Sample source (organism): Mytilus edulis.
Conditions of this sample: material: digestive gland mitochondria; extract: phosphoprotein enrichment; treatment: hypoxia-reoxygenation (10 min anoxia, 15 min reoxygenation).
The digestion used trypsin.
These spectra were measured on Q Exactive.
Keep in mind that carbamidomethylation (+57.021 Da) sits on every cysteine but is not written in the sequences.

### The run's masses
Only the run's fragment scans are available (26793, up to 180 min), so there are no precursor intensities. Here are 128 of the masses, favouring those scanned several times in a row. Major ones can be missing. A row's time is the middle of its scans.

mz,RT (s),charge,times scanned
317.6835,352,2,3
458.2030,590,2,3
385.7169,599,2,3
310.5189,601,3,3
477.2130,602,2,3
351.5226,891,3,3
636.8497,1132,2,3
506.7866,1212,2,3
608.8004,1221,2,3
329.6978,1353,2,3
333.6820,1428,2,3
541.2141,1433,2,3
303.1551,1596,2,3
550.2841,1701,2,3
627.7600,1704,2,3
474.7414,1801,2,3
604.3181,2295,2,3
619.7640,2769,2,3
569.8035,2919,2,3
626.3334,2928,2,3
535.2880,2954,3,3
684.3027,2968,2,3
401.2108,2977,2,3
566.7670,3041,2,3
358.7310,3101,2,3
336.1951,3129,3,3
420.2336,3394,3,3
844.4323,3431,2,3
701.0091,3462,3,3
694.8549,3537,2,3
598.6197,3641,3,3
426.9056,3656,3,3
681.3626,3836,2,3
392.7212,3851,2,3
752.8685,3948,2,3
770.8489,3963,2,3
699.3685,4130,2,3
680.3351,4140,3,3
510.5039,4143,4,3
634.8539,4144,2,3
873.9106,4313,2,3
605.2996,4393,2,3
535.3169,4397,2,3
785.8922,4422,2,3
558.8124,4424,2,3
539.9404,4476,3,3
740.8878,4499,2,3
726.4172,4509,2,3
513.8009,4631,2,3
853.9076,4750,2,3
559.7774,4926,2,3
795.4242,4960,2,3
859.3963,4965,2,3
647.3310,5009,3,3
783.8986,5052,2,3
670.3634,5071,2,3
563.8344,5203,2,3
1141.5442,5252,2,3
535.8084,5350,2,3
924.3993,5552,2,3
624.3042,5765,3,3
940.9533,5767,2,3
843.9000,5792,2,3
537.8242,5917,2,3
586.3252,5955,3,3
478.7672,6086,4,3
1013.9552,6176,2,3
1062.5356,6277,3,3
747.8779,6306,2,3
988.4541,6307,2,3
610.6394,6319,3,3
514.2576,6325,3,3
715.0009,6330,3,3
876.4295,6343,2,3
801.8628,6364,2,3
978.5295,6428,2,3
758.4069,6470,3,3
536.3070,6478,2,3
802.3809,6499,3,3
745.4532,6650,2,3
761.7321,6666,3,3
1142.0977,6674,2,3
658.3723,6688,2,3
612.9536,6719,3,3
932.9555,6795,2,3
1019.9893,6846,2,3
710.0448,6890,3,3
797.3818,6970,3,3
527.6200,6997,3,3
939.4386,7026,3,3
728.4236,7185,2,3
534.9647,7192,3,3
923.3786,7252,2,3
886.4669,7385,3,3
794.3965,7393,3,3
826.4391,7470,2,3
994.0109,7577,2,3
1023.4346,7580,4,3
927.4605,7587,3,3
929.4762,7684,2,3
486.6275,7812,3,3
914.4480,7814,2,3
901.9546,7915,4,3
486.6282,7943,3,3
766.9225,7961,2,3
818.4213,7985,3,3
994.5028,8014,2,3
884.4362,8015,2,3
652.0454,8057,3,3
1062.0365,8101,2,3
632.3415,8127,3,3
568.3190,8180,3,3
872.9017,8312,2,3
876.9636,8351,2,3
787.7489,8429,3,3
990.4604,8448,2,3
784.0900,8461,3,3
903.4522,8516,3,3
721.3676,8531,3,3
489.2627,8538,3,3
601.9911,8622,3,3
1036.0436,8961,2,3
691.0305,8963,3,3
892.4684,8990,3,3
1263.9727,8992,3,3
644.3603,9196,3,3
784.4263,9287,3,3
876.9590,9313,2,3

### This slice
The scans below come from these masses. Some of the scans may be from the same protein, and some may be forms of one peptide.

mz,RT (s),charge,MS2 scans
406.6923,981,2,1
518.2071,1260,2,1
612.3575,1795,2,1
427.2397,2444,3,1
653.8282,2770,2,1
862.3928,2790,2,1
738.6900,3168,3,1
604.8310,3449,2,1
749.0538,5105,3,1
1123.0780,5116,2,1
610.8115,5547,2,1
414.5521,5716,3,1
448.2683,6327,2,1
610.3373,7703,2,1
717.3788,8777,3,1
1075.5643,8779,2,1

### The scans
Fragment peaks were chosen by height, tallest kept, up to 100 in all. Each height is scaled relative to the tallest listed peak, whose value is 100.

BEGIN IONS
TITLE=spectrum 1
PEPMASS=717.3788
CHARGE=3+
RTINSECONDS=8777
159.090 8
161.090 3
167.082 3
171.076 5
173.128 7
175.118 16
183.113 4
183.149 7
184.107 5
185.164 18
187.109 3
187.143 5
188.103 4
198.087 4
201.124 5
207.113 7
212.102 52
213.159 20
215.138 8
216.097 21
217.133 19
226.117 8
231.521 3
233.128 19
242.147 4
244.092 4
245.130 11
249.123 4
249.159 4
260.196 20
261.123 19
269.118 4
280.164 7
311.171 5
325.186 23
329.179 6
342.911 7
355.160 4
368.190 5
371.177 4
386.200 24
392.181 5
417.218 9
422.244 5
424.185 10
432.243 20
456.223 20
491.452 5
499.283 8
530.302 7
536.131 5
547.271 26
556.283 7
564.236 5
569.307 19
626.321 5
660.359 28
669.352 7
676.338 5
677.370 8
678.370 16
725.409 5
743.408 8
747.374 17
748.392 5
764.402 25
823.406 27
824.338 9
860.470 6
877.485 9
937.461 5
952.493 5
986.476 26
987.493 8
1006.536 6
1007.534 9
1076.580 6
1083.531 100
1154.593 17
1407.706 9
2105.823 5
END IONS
Putative IDs:
  NTLGLPFPNLPYYIDGDIK, 0.99
Protein: glutathione transferase (MEDL_24430, A0A8S3RPS8)
Assigned peaks: 1083.531 y(9), 660.359 y(6), 823.406 y(7), 547.271 y(5), 986.476 y(8), 386.200 b(4), 325.186 int(PNL), 216.097 b(2), 456.223 int(PFPN), 432.243 y(4), 260.196 y(2), 569.307 int(PFPNL), 424.185 int(PYY), 1407.706 y(12), 743.408 b(7), 499.283 b(5), 329.179 b(3), 311.171 b(3)-H2O, 937.461 b(9)-NH3, 368.190 b(4)-H2O, 392.181 int(YID), 198.087 b(2)-H2O, 188.103 a(2)

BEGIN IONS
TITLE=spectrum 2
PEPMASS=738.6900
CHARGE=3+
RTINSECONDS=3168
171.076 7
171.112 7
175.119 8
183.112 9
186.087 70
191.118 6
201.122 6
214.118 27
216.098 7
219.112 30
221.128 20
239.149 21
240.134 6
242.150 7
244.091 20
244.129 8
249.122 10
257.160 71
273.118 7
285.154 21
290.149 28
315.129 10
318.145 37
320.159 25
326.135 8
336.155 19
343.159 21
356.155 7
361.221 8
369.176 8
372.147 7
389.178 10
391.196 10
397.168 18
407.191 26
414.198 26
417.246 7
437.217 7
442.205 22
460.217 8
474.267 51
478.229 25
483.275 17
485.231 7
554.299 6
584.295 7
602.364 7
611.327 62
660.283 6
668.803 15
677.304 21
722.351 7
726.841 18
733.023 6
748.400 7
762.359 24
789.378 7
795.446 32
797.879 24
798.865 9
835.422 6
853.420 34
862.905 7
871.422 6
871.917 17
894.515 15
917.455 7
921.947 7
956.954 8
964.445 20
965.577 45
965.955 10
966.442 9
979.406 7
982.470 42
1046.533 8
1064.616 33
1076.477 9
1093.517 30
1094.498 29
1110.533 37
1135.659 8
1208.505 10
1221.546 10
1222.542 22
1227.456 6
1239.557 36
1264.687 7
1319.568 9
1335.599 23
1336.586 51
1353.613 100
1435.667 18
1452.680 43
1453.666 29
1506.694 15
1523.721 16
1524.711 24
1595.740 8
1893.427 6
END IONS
Putative IDs:
  GAGVSTFAAVNEQENQHGNGVK, 0.99
Protein: Uncharacterized protein (MEDL_52013, A0A8S3U1C7)
Assigned peaks: 1353.613 y(12), 257.160 a(4), 186.087 b(3), 611.327 y(6), 1336.586 y(12)-NH3, 474.267 y(5), 1452.680 y(13), 982.470 y(9), 1110.533 y(10), 318.145 int(STF-H2O), 1239.557 y(11), 853.420 y(8), 219.112 int(FA), 1093.517 y(10)-NH3, 290.149 int(FAA), 214.118 int(VN), 414.198 int(AVNE), 407.191 int(STFA), 320.159 int(TFA), 1524.711 y(14) 13C, 797.879 y(15)^2, 762.359 y(14)^2, 1335.599 y(12)-H2O, 1222.542 y(11)-NH3, 343.159 int(VNE), 285.154 b(4), 677.304 y(12)^2, 964.445 y(9)-H2O, 221.128 int(TF-CO), 244.091 int(NE), 336.155 int(STF), 726.841 y(13)^2, 1435.667 y(13)-NH3, 1523.721 y(14), 1506.694 y(14)-NH3, 668.803 y(12)-NH3^2, 391.196 int(TFAA), 1221.546 y(11)-H2O, 249.122 int(TF), 956.954 y(18)-NH3^2, 244.129 int(GVS), 417.246 y(4), 921.947 y(17)^2, 242.150 int(AAV), 722.351 y(7)-NH3, 171.112 int(AV), 789.378 y(15)-NH3^2, 862.905 y(16)-NH3^2, 216.098 int(NE-CO), 733.023 parent-NH3^3, 191.118 int(FA-CO), 871.422 y(16)^2

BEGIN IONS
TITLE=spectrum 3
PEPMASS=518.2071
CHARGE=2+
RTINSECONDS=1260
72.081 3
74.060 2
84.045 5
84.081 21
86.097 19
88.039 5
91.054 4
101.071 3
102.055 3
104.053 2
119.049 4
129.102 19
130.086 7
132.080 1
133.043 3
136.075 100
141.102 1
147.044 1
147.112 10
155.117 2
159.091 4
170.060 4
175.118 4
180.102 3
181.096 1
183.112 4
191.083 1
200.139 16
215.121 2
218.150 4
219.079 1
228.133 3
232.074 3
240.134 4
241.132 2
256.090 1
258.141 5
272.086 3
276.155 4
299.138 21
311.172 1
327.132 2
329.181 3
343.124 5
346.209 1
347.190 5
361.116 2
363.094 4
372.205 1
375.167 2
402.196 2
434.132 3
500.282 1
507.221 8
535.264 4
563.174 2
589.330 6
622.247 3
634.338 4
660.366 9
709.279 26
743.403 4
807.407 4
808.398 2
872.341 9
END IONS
Putative IDs:
  YYSDCAEK, 0.99
Protein: RDH12 (MEDL_38747, A0A8S3T1H4)
Assigned peaks: 136.075 imm(Y), 709.279 y(6), 299.138 a(2), 84.081 imm(K-NH3), 129.102 y(1)-H2O, 147.112 y(1), 872.341 y(7), 507.221 y(4), 130.086 y(1)-NH3, 258.141 y(2)-H2O, 88.039 imm(D), 347.190 y(3), 84.045 imm(E-H2O), 363.094 int(SDC), 276.155 y(2), 102.055 imm(E), 622.247 y(5), 133.043 imm(C(cam)), 434.132 int(SDCA), 329.181 y(3)-H2O, 232.074 int(CA), 361.116 int(CAE), 327.132 b(2)

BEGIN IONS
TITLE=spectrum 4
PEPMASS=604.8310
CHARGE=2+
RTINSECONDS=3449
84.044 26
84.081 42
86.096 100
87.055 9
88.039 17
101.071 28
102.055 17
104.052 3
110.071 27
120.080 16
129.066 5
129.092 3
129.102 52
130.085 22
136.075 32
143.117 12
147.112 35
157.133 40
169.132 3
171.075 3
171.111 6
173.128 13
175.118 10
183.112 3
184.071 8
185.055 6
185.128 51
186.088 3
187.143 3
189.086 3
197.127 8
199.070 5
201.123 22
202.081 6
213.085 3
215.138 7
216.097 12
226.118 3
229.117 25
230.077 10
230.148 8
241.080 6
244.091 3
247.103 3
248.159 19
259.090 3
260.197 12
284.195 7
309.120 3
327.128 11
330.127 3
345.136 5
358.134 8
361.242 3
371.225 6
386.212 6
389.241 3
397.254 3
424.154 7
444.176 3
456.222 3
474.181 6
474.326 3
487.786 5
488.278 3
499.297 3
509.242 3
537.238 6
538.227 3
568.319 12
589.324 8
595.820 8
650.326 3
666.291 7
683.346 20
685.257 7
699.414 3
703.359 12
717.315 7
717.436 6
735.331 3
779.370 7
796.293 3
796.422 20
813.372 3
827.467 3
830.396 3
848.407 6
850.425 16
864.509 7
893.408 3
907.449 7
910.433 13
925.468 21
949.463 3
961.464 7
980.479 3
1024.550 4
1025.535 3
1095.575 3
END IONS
Putative IDs:
  LAVEIDGNHIK, 0.90
Protein: B box-type domain-containing protein (MEDL_58965, A0A8S3UWK2)
Assigned peaks: 86.096 imm(L/I), 129.102 y(1)-H2O, 185.128 b(2), 84.081 imm(K-NH3), 157.133 a(2), 147.112 y(1), 110.071 imm(H), 84.044 imm(E-H2O), 130.085 y(1)-NH3, 925.468 y(8), 796.422 y(7), 683.346 y(6), 102.055 imm(E), 88.039 imm(D), 260.197 y(2), 568.319 y(5), 87.055 imm(N), 595.820 parent-H2O^2, 284.195 b(3), 424.154 int(DGNH), 907.449 y(8)-H2O, 1024.550 y(9), 397.254 y(3), 1095.575 y(10), 949.463 b(9)

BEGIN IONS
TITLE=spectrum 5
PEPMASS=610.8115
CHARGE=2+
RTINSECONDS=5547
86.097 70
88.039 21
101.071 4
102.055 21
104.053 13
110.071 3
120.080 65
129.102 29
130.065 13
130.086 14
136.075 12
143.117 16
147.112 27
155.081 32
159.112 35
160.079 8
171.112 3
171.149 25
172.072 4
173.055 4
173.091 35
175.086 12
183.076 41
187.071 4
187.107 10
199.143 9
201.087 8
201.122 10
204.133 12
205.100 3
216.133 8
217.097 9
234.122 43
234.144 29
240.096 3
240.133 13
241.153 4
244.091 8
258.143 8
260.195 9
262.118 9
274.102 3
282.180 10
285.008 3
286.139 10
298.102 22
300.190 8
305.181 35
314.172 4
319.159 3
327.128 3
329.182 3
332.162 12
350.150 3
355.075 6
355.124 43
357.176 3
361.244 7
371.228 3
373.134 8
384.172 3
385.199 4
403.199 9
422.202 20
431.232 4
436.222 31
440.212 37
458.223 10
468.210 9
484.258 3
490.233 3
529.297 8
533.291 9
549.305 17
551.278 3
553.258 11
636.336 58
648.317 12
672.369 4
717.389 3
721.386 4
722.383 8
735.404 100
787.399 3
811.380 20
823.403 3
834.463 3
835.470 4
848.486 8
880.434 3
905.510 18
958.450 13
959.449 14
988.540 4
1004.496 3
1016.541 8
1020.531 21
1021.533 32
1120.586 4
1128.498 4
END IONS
Putative IDs:
  EADGIVSLMASK, 0.99
Protein: protein disulfide-isomerase (MEDL_14712, A0A8S3QTX6)
Assigned peaks: 735.404 y(7), 86.097 imm(L/I), 636.336 y(6), 355.124 b(4)-H2O, 183.076 b(2)-H2O, 173.091 a(2), 305.181 y(3), 159.112 int(VS-CO), 436.222 y(4), 129.102 y(1)-H2O, 234.144 y(2), 147.112 y(1), 298.102 b(3)-H2O, 102.055 a(1), 1020.531 y(10), 88.039 imm(D), 905.510 y(9), 549.305 y(5), 143.117 int(GI-CO), 130.086 y(1)-NH3, 104.053 imm(M), 332.162 int(SLM), 286.139 int(DGI), 187.107 int(VS), 201.122 int(SL), 282.180 int(IVS-H2O), 403.199 int(SLMA), 468.210 b(5)-H2O, 201.087 b(2), 848.486 y(8), 300.190 int(IVS), 216.133 y(2)-H2O, 373.134 b(4), 244.091 int(ADG), 173.055 int(DG), 187.071 int(AD), 431.232 int(VSLM), 171.112 int(GI), 717.389 y(7)-H2O, 357.176 int(ADGI)

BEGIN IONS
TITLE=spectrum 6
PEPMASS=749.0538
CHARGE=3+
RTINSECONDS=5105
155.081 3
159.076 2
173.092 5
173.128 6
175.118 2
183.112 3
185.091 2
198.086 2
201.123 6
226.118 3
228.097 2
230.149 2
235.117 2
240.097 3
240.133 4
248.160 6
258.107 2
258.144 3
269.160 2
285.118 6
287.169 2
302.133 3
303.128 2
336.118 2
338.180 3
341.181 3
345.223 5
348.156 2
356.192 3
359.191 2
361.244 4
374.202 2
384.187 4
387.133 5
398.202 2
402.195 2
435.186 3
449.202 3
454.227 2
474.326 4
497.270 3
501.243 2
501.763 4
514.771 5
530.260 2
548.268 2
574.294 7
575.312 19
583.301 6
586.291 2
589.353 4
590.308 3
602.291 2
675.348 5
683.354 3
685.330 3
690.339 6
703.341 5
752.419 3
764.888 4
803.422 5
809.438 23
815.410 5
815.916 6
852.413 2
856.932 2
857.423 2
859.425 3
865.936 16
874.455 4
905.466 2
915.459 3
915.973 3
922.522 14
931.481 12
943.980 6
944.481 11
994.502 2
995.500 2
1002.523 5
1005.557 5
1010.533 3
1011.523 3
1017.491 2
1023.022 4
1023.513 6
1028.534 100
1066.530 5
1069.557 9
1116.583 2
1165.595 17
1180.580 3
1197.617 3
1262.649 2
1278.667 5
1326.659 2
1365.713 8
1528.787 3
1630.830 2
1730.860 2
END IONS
Putative IDs:
  LSGTGVTTYSLHPGAIDTELGR, 0.99
Protein: RDH12 (MEDL_38747, A0A8S3T1H4)
Assigned peaks: 1028.534 y(10), 575.312 y(5), 1165.595 y(11), 865.936 y(16)^2, 931.481 y(9), 944.481 y(18)^2 13C, 1365.713 y(13), 574.294 y(11)-H2O^2, 173.128 a(2), 583.301 y(11)^2, 690.339 y(6), 815.916 y(15)^2 13C, 943.980 y(18)^2, 201.123 b(2), 1066.530 y(21)^2, 514.771 y(10)^2, 345.223 y(3), 815.410 y(15)^2, 1278.667 y(12), 803.422 y(7), 240.133 b(3)-H2O, 1023.022 y(20)^2, 764.888 y(14)^2, 874.455 y(8), 1010.533 y(10)-H2O, 258.144 b(3), 341.181 b(4)-H2O, 338.180 int(SLH), 183.112 b(2)-H2O, 226.118 int(PGA), 155.081 int(PG), 497.270 b(6)-H2O, 683.354 y(13)^2, 159.076 int(GT), 454.227 int(PGAID), 303.128 int(SGTG), 398.202 b(5)-H2O, 175.118 y(1), 856.932 y(16)-H2O^2, 501.243 int(YSLH), 235.117 int(HP), 1730.860 y(16), 230.149 a(3), 359.191 b(4), 994.502 y(19)^2
Probable second peptide in the scan: TAEQM[+15.9949]LGYDLITK/2 at m/z 749.88, with 173.092 b(2), 248.160 y(2), 302.133 b(3), 361.244 y(3), 474.326 y(4), 589.353 y(5), 752.419 y(6), 809.438 y(7), 922.522 y(8), 1069.557 y(9), 1197.617 y(10), 1326.659 y(11)

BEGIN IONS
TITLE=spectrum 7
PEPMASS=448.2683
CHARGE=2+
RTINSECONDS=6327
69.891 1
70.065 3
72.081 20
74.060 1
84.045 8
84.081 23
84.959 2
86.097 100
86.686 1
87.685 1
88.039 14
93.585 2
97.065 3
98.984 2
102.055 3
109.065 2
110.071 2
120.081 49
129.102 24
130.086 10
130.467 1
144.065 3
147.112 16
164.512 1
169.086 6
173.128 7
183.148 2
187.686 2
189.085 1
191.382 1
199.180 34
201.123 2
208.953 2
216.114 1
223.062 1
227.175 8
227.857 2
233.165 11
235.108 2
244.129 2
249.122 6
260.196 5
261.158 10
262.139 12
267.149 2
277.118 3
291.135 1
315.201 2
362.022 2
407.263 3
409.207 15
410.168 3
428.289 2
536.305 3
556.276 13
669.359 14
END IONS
Putative IDs:
  LIIFFDK, 0.99
Protein: LA (MEDL_61676, A0A8S3V785)
Assigned peaks: 86.097 imm(L/I), 120.081 imm(F), 199.180 a(2), 129.102 y(1)-H2O, 84.081 imm(K-NH3), 147.112 y(1), 409.207 y(3), 669.359 y(5), 88.039 imm(D), 556.276 y(4), 262.139 y(2), 233.165 int(IF-CO), 130.086 y(1)-NH3, 261.158 int(IF), 227.175 b(2), 410.168 int(FFD), 244.129 y(2)-H2O

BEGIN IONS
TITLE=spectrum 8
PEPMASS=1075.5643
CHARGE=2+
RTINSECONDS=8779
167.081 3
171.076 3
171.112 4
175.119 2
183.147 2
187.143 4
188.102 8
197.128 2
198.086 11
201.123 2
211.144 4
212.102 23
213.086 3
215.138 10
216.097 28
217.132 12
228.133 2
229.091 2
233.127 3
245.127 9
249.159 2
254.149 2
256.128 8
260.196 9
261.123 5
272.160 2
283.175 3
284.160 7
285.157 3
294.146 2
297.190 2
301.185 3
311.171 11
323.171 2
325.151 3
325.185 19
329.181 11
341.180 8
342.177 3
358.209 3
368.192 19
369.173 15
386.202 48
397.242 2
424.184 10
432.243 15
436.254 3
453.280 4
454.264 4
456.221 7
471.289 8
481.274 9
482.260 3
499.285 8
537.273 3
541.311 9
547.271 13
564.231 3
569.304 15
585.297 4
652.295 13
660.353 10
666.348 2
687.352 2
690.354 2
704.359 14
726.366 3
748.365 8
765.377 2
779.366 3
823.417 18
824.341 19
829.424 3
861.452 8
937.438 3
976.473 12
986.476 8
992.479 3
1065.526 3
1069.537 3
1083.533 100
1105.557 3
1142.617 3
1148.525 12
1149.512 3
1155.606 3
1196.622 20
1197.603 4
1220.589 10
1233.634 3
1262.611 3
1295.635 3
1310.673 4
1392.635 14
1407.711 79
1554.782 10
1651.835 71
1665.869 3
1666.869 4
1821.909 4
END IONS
Same neutral mass as scan 1, at another charge and at about the same time. The peaks in common include scan 1's y(2), y(4), y(5), y(6), y(7), y(8), y(9) and y(12).
Putative IDs:
  NTLGLPFPNLPYYIDGDIK, 0.99
Protein: glutathione transferase (MEDL_24430, A0A8S3RPS8)
Assigned peaks: 1083.533 y(9), 1407.711 y(12), 1651.835 y(14), 386.202 b(4), 216.097 b(2), 212.102 int(PN), 1196.622 y(10), 368.192 b(4)-H2O, 325.185 int(PNL), 823.417 y(7), 569.304 int(PFPNL), 432.243 y(4), 369.173 b(4)-NH3, 704.359 y(12)^2, 547.271 y(5), 652.295 int(PYYID), 217.132 int(PF-CO), 311.171 b(3)-H2O, 198.086 b(2)-H2O, 329.181 b(3), 424.184 int(PYY), 215.138 int(TL), 1554.782 y(13), 660.353 y(6), 260.196 y(2), 481.274 b(5)-H2O, 245.127 int(PF), 471.289 a(5), 499.285 b(5), 188.102 a(2), 986.476 y(8), 748.365 int(PNLPYY), 456.221 int(PFPN), 261.123 int(PY), 171.112 int(LG), 187.143 int(TL-CO), 585.297 int(PNLPY), 211.144 int(LP), 358.209 a(4), 233.127 int(PY-CO), 1065.526 y(9)-H2O, 482.260 b(5)-NH3, 301.185 a(3), 254.149 int(TLG-H2O), 183.147 int(LP-CO), 197.128 int(TL-H2O), 272.160 int(TLG), 228.133 int(NL)

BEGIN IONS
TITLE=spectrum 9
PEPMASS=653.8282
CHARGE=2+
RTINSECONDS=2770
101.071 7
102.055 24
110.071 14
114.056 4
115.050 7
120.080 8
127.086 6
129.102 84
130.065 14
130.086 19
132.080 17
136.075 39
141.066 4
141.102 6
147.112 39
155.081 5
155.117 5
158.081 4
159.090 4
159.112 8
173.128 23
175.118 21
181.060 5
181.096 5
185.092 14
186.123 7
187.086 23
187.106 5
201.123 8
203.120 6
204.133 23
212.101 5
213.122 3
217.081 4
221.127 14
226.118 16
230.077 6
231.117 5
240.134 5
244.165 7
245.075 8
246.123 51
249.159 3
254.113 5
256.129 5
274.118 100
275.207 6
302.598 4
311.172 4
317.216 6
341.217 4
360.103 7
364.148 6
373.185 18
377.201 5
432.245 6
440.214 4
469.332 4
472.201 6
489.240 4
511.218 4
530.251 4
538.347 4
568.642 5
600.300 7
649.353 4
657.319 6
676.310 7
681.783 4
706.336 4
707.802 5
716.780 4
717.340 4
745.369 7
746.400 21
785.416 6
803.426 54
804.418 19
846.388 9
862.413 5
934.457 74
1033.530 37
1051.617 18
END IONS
Putative IDs:
  SWVMGPGTTDKK, 0.99
Protein: chitin synthase (MEDL_55860, A0A8S3UN33)
Assigned peaks: 274.118 b(2), 129.102 y(1)-H2O, 934.457 y(9), 803.426 y(8), 246.123 a(2), 147.112 y(1), 1033.530 y(10), 746.400 y(7), 130.086 y(1)-NH3, 373.185 b(3), 600.300 int(PGTTDK), 275.207 y(2), 472.201 int(PGTTD), 785.416 y(8)-H2O, 256.129 int(PGT), 212.101 int(GPG), 159.090 imm(W), 649.353 y(6)

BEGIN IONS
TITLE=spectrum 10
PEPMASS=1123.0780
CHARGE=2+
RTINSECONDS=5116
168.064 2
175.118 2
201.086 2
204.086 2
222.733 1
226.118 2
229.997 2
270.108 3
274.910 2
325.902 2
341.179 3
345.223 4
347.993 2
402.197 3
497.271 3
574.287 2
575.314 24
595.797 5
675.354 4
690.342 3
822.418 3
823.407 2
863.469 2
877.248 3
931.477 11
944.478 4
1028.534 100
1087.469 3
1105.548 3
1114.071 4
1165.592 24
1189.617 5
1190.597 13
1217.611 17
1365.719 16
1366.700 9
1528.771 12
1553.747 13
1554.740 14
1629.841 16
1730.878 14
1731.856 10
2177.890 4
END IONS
The same neutral mass as scan 6, in a different charge state and at about the same time. Shared peaks include that scan's y(3), y(5), y(6), y(9), y(10), y(11), y(13) and y(16).
Putative IDs:
  LSGTGVTTYSLHPGAIDTELGR, 0.99
Protein: RDH12 (MEDL_38747, A0A8S3T1H4)
Assigned peaks: 1028.534 y(10), 1165.592 y(11), 575.314 y(5), 1217.611 b(12), 1365.719 y(13), 1629.841 y(15), 1730.878 y(16), 1528.771 y(14), 931.477 y(9), 1189.617 a(12), 345.223 y(3), 1114.071 parent-H2O^2, 341.179 b(4)-H2O, 497.271 b(6)-H2O, 690.342 y(6), 574.287 y(11)-H2O^2, 226.118 int(PGA), 175.118 y(1)

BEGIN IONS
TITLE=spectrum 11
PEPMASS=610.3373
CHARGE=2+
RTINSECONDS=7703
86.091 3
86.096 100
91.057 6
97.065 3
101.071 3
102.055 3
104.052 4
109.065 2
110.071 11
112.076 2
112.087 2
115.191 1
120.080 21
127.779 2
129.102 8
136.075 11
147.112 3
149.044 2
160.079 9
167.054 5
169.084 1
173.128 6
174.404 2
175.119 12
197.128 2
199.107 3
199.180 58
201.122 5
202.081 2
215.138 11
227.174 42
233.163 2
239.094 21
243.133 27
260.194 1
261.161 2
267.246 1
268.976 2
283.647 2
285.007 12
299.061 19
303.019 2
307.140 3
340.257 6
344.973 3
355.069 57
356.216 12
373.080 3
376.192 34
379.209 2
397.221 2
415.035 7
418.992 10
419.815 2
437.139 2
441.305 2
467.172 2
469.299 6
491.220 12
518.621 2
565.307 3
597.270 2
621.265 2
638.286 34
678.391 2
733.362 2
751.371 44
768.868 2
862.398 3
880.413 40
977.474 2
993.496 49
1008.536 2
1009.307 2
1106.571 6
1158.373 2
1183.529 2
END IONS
Putative IDs:
  LLLELFDSNR, 0.99
Protein: E3 ubiquitin-protein ligase (MEDL_45704, A0A8S3TH29)
Assigned peaks: 86.096 imm(L/I), 199.180 a(2), 993.496 y(8), 751.371 y(6), 227.174 b(2), 880.413 y(7), 376.192 y(3), 638.286 y(5), 243.133 int(LE), 120.080 imm(F), 175.119 y(1), 356.216 int(LLE), 491.220 y(4), 215.138 int(LE-CO), 340.257 b(3), 1106.571 y(9), 469.299 b(4), 862.398 y(7)-H2O, 102.055 imm(E), 261.161 int(LF), 441.305 a(4), 233.163 int(LF-CO), 621.265 y(5)-NH3, 733.362 y(6)-H2O, 112.087 imm(R-NH3), 202.081 int(SN)

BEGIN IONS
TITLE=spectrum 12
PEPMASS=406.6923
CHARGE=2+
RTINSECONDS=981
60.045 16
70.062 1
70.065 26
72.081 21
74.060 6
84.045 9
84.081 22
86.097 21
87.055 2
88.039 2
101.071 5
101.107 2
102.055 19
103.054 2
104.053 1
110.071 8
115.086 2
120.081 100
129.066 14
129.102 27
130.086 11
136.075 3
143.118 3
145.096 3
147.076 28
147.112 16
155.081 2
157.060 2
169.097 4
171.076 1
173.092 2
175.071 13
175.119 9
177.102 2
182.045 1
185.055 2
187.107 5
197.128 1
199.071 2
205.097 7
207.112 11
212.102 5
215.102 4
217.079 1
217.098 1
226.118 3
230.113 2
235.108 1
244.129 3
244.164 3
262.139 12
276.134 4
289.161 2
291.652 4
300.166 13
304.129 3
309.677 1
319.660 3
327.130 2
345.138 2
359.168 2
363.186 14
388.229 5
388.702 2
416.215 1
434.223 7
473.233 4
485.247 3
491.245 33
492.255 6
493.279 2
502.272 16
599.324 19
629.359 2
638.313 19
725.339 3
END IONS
Putative IDs:
  SSFGATDK, 0.99
Protein: Uncharacterized protein (MEDL_52013, A0A8S3U1C7)
Assigned peaks: 120.081 imm(F), 491.245 y(5), 147.076 a(2), 129.102 y(1)-H2O, 84.081 imm(K-NH3), 638.313 y(6), 147.112 y(1), 60.045 a(1), 129.066 int(GA), 363.186 y(3), 175.071 b(2), 262.139 y(2), 130.086 y(1)-NH3, 207.112 int(SF-CO), 434.223 y(4), 205.097 int(FG), 74.060 imm(T), 212.102 int(GAT-H2O), 101.071 int(GA-CO), 473.233 y(5)-H2O, 276.134 int(FGA), 725.339 y(7), 145.096 int(AT-CO), 304.129 b(3)-H2O, 244.129 y(2)-H2O, 319.660 y(6)^2, 88.039 imm(D), 345.138 int(GATD), 155.081 int(AT-H2O), 199.071 int(TD-H2O), 230.113 int(GAT), 177.102 int(FG-CO), 157.060 b(2)-H2O, 173.092 int(AT), 101.107 imm(K), 217.098 int(SF-H2O), 217.079 int(TD), 235.108 int(SF), 416.215 y(4)-H2O

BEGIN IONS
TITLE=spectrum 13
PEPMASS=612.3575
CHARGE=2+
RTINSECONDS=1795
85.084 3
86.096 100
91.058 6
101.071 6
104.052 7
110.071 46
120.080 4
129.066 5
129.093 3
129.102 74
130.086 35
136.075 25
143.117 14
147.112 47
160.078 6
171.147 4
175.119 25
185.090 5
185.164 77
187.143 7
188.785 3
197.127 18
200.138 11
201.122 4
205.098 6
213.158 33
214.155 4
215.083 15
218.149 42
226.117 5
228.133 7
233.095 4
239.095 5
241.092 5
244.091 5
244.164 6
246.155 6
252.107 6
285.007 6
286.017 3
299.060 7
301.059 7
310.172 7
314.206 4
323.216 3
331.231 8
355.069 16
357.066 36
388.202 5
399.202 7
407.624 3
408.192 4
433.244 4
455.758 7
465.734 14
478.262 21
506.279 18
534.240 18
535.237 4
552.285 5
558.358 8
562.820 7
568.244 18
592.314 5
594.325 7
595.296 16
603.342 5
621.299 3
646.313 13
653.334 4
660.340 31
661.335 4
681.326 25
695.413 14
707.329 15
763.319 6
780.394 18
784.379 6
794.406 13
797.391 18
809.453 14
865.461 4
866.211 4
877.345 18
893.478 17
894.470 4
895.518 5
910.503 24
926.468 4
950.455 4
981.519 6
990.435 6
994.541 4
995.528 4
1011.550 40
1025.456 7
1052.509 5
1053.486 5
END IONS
Putative IDs:
  VLTTNHNIIAK, 0.99
Protein: LA (MEDL_61676, A0A8S3V785)
Assigned peaks: 86.096 imm(L/I), 185.164 a(2), 129.102 y(1)-H2O, 147.112 y(1), 110.071 imm(H), 218.149 y(2), 1011.550 y(9), 130.086 y(1)-NH3, 213.158 b(2), 910.503 y(8), 506.279 y(9)^2, 780.394 b(7), 893.478 b(8), 809.453 y(7), 695.413 y(6), 200.138 y(2)-H2O, 558.358 y(5), 331.231 y(3), 562.820 y(10)^2, 455.758 y(8)^2, 228.133 int(NI), 252.107 int(NH), 603.342 parent-H2O^2, 201.122 y(2)-NH3, 314.206 b(3)

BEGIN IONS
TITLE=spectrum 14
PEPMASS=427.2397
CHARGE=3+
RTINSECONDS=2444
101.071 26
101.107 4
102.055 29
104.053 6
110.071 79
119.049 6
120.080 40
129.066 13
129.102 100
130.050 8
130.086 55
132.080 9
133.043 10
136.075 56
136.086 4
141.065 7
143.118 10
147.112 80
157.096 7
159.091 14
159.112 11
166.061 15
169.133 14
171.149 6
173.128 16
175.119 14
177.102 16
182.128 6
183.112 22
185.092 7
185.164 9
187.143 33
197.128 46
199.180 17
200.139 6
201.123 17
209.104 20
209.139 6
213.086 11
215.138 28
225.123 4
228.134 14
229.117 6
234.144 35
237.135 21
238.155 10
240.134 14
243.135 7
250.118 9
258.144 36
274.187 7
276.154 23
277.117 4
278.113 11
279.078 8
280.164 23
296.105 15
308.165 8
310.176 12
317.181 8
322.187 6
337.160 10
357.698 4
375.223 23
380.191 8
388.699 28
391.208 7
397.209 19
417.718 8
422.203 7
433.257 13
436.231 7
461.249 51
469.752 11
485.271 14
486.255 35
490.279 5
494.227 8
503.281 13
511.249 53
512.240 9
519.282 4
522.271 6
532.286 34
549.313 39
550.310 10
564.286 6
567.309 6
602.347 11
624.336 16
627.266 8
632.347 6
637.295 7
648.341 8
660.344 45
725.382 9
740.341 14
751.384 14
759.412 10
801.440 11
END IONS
Putative IDs:
  ELVHAQVQVEK, 0.99
Protein: B box-type domain-containing protein (MEDL_58965, A0A8S3UWK2)
Assigned peaks: 129.102 y(1)-H2O, 147.112 y(1), 110.071 imm(H), 130.086 y(1)-NH3, 461.249 b(4)-H2O, 660.344 b(6)-H2O, 258.144 y(2)-H2O, 486.255 y(4)-NH3, 532.286 b(5)-H2O, 102.055 a(1), 215.138 a(2), 101.071 imm(Q), 375.223 y(3), 276.154 y(2), 485.271 y(4)-H2O, 240.134 b(4)^2, 503.281 y(4), 469.752 y(8)^2, 602.347 y(5), 801.440 y(7), 337.160 int(HAQ), 759.412 b(7)-H2O, 243.135 b(2), 436.231 int(VHAQ), 519.282 y(9)^2, 225.123 b(2)-H2O, 101.107 imm(K)

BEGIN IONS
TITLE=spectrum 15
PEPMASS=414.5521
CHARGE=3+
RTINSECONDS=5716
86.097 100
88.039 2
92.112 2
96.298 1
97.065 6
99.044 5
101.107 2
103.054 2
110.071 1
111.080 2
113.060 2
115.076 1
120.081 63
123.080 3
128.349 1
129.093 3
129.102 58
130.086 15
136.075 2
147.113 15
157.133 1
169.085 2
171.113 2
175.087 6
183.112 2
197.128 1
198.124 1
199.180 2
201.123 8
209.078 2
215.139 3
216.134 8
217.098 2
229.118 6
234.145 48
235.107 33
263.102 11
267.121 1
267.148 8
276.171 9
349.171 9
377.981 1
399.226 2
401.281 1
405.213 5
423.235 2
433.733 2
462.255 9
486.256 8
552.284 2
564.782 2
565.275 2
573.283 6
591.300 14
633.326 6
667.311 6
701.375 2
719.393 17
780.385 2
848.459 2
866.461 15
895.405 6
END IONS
Putative IDs:
  IDFFKEIDSK, 0.99
Protein: PTGES3 (MEDL_63643, A0A8S3VAR7)
Assigned peaks: 86.097 imm(L/I), 120.081 imm(F), 129.102 y(1)-H2O, 234.145 y(2), 235.107 int(DF-CO), 719.393 y(6), 130.086 y(1)-NH3, 147.113 y(1), 866.461 y(7), 591.300 y(5), 263.102 int(DF), 462.255 y(4), 276.171 int(FK), 349.171 y(3), 216.134 y(2)-H2O, 201.123 a(2), 486.256 int(KEID), 229.118 b(2), 175.087 y(3)^2, 573.283 y(5)-H2O, 405.213 int(FKE), 433.733 y(7)^2, 101.107 imm(K), 701.375 y(6)-H2O, 423.235 int(FFK), 780.385 b(6), 564.782 y(9)^2, 88.039 imm(D), 552.284 int(FFKE)

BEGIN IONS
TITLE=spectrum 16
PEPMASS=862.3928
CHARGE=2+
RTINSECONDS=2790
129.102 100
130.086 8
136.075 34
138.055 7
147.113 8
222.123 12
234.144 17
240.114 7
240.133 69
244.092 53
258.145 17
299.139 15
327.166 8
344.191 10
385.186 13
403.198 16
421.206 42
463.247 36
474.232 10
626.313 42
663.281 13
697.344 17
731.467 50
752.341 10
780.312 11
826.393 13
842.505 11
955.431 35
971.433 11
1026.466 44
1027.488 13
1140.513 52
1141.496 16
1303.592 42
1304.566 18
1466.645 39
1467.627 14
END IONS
Putative IDs:
  EKYYNAEEAYTQSK, 0.99
Protein: RDH12 (MEDL_38747, A0A8S3T1H4)
Assigned peaks: 129.102 y(1)-H2O, 240.133 b(2)-H2O, 1140.513 y(10), 1026.466 y(9), 421.206 b(3), 626.313 y(5), 1303.592 y(11), 1466.645 y(12), 463.247 y(4), 955.431 y(8), 136.075 imm(Y), 697.344 y(6), 258.145 b(2), 234.144 y(2), 403.198 b(3)-H2O, 826.393 y(7), 344.191 y(3)-H2O, 130.086 y(1)-NH3, 147.113 y(1)

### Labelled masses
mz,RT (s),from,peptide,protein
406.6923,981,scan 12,SSFGATDK,Uncharacterized protein (A0A8S3U1C7)
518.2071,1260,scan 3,YYSDCAEK,RDH12 (A0A8S3T1H4)
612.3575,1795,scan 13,VLTTNHNIIAK,LA (A0A8S3V785)
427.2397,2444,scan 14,ELVHAQVQVEK,B box-type domain-containing protein (A0A8S3UWK2)
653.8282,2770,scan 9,SWVMGPGTTDKK,chitin synthase (A0A8S3UN33)
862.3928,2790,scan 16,EKYYNAEEAYTQSK,RDH12 (A0A8S3T1H4)
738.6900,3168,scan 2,GAGVSTFAAVNEQENQHGNGVK,Uncharacterized protein (A0A8S3U1C7)
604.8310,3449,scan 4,LAVEIDGNHIK,B box-type domain-containing protein (A0A8S3UWK2)
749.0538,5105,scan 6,LSGTGVTTYSLHPGAIDTELGR,RDH12 (A0A8S3T1H4)
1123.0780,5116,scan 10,LSGTGVTTYSLHPGAIDTELGR,RDH12 (A0A8S3T1H4)
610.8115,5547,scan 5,EADGIVSLMASK,protein disulfide-isomerase (A0A8S3QTX6)
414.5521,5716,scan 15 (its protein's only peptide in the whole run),IDFFKEIDSK,PTGES3 (A0A8S3VAR7) (rests on one peptide)
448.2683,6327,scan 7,LIIFFDK,LA (A0A8S3V785)
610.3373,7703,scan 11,LLLELFDSNR,E3 ubiquitin-protein ligase (A0A8S3TH29)
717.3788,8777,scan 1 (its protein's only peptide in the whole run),NTLGLPFPNLPYYIDGDIK,glutathione transferase (A0A8S3RPS8) (rests on one peptide)
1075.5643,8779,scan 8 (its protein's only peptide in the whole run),NTLGLPFPNLPYYIDGDIK,glutathione transferase (A0A8S3RPS8) (rests on one peptide)

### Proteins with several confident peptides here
- Scans 2 and 12: 2 peptides of Uncharacterized protein (MEDL_52013, A0A8S3U1C7). These scans cover residues 238-267 of its 371 residues.
- Scans 3, 6, 10 and 16: 3 peptides of RDH12 (MEDL_38747, A0A8S3T1H4). These scans cover residues 87-100, 114-135 and 150-157 of its 182 residues.
- Scans 4 and 14: 2 peptides of B box-type domain-containing protein (MEDL_58965, A0A8S3UWK2). These scans cover residues 180-190 and 441-451 of its 460 residues.
- Scans 7 and 13: 2 peptides of LA (MEDL_61676, A0A8S3V785). These scans cover residues 101-111 and 179-185 of its 423 residues.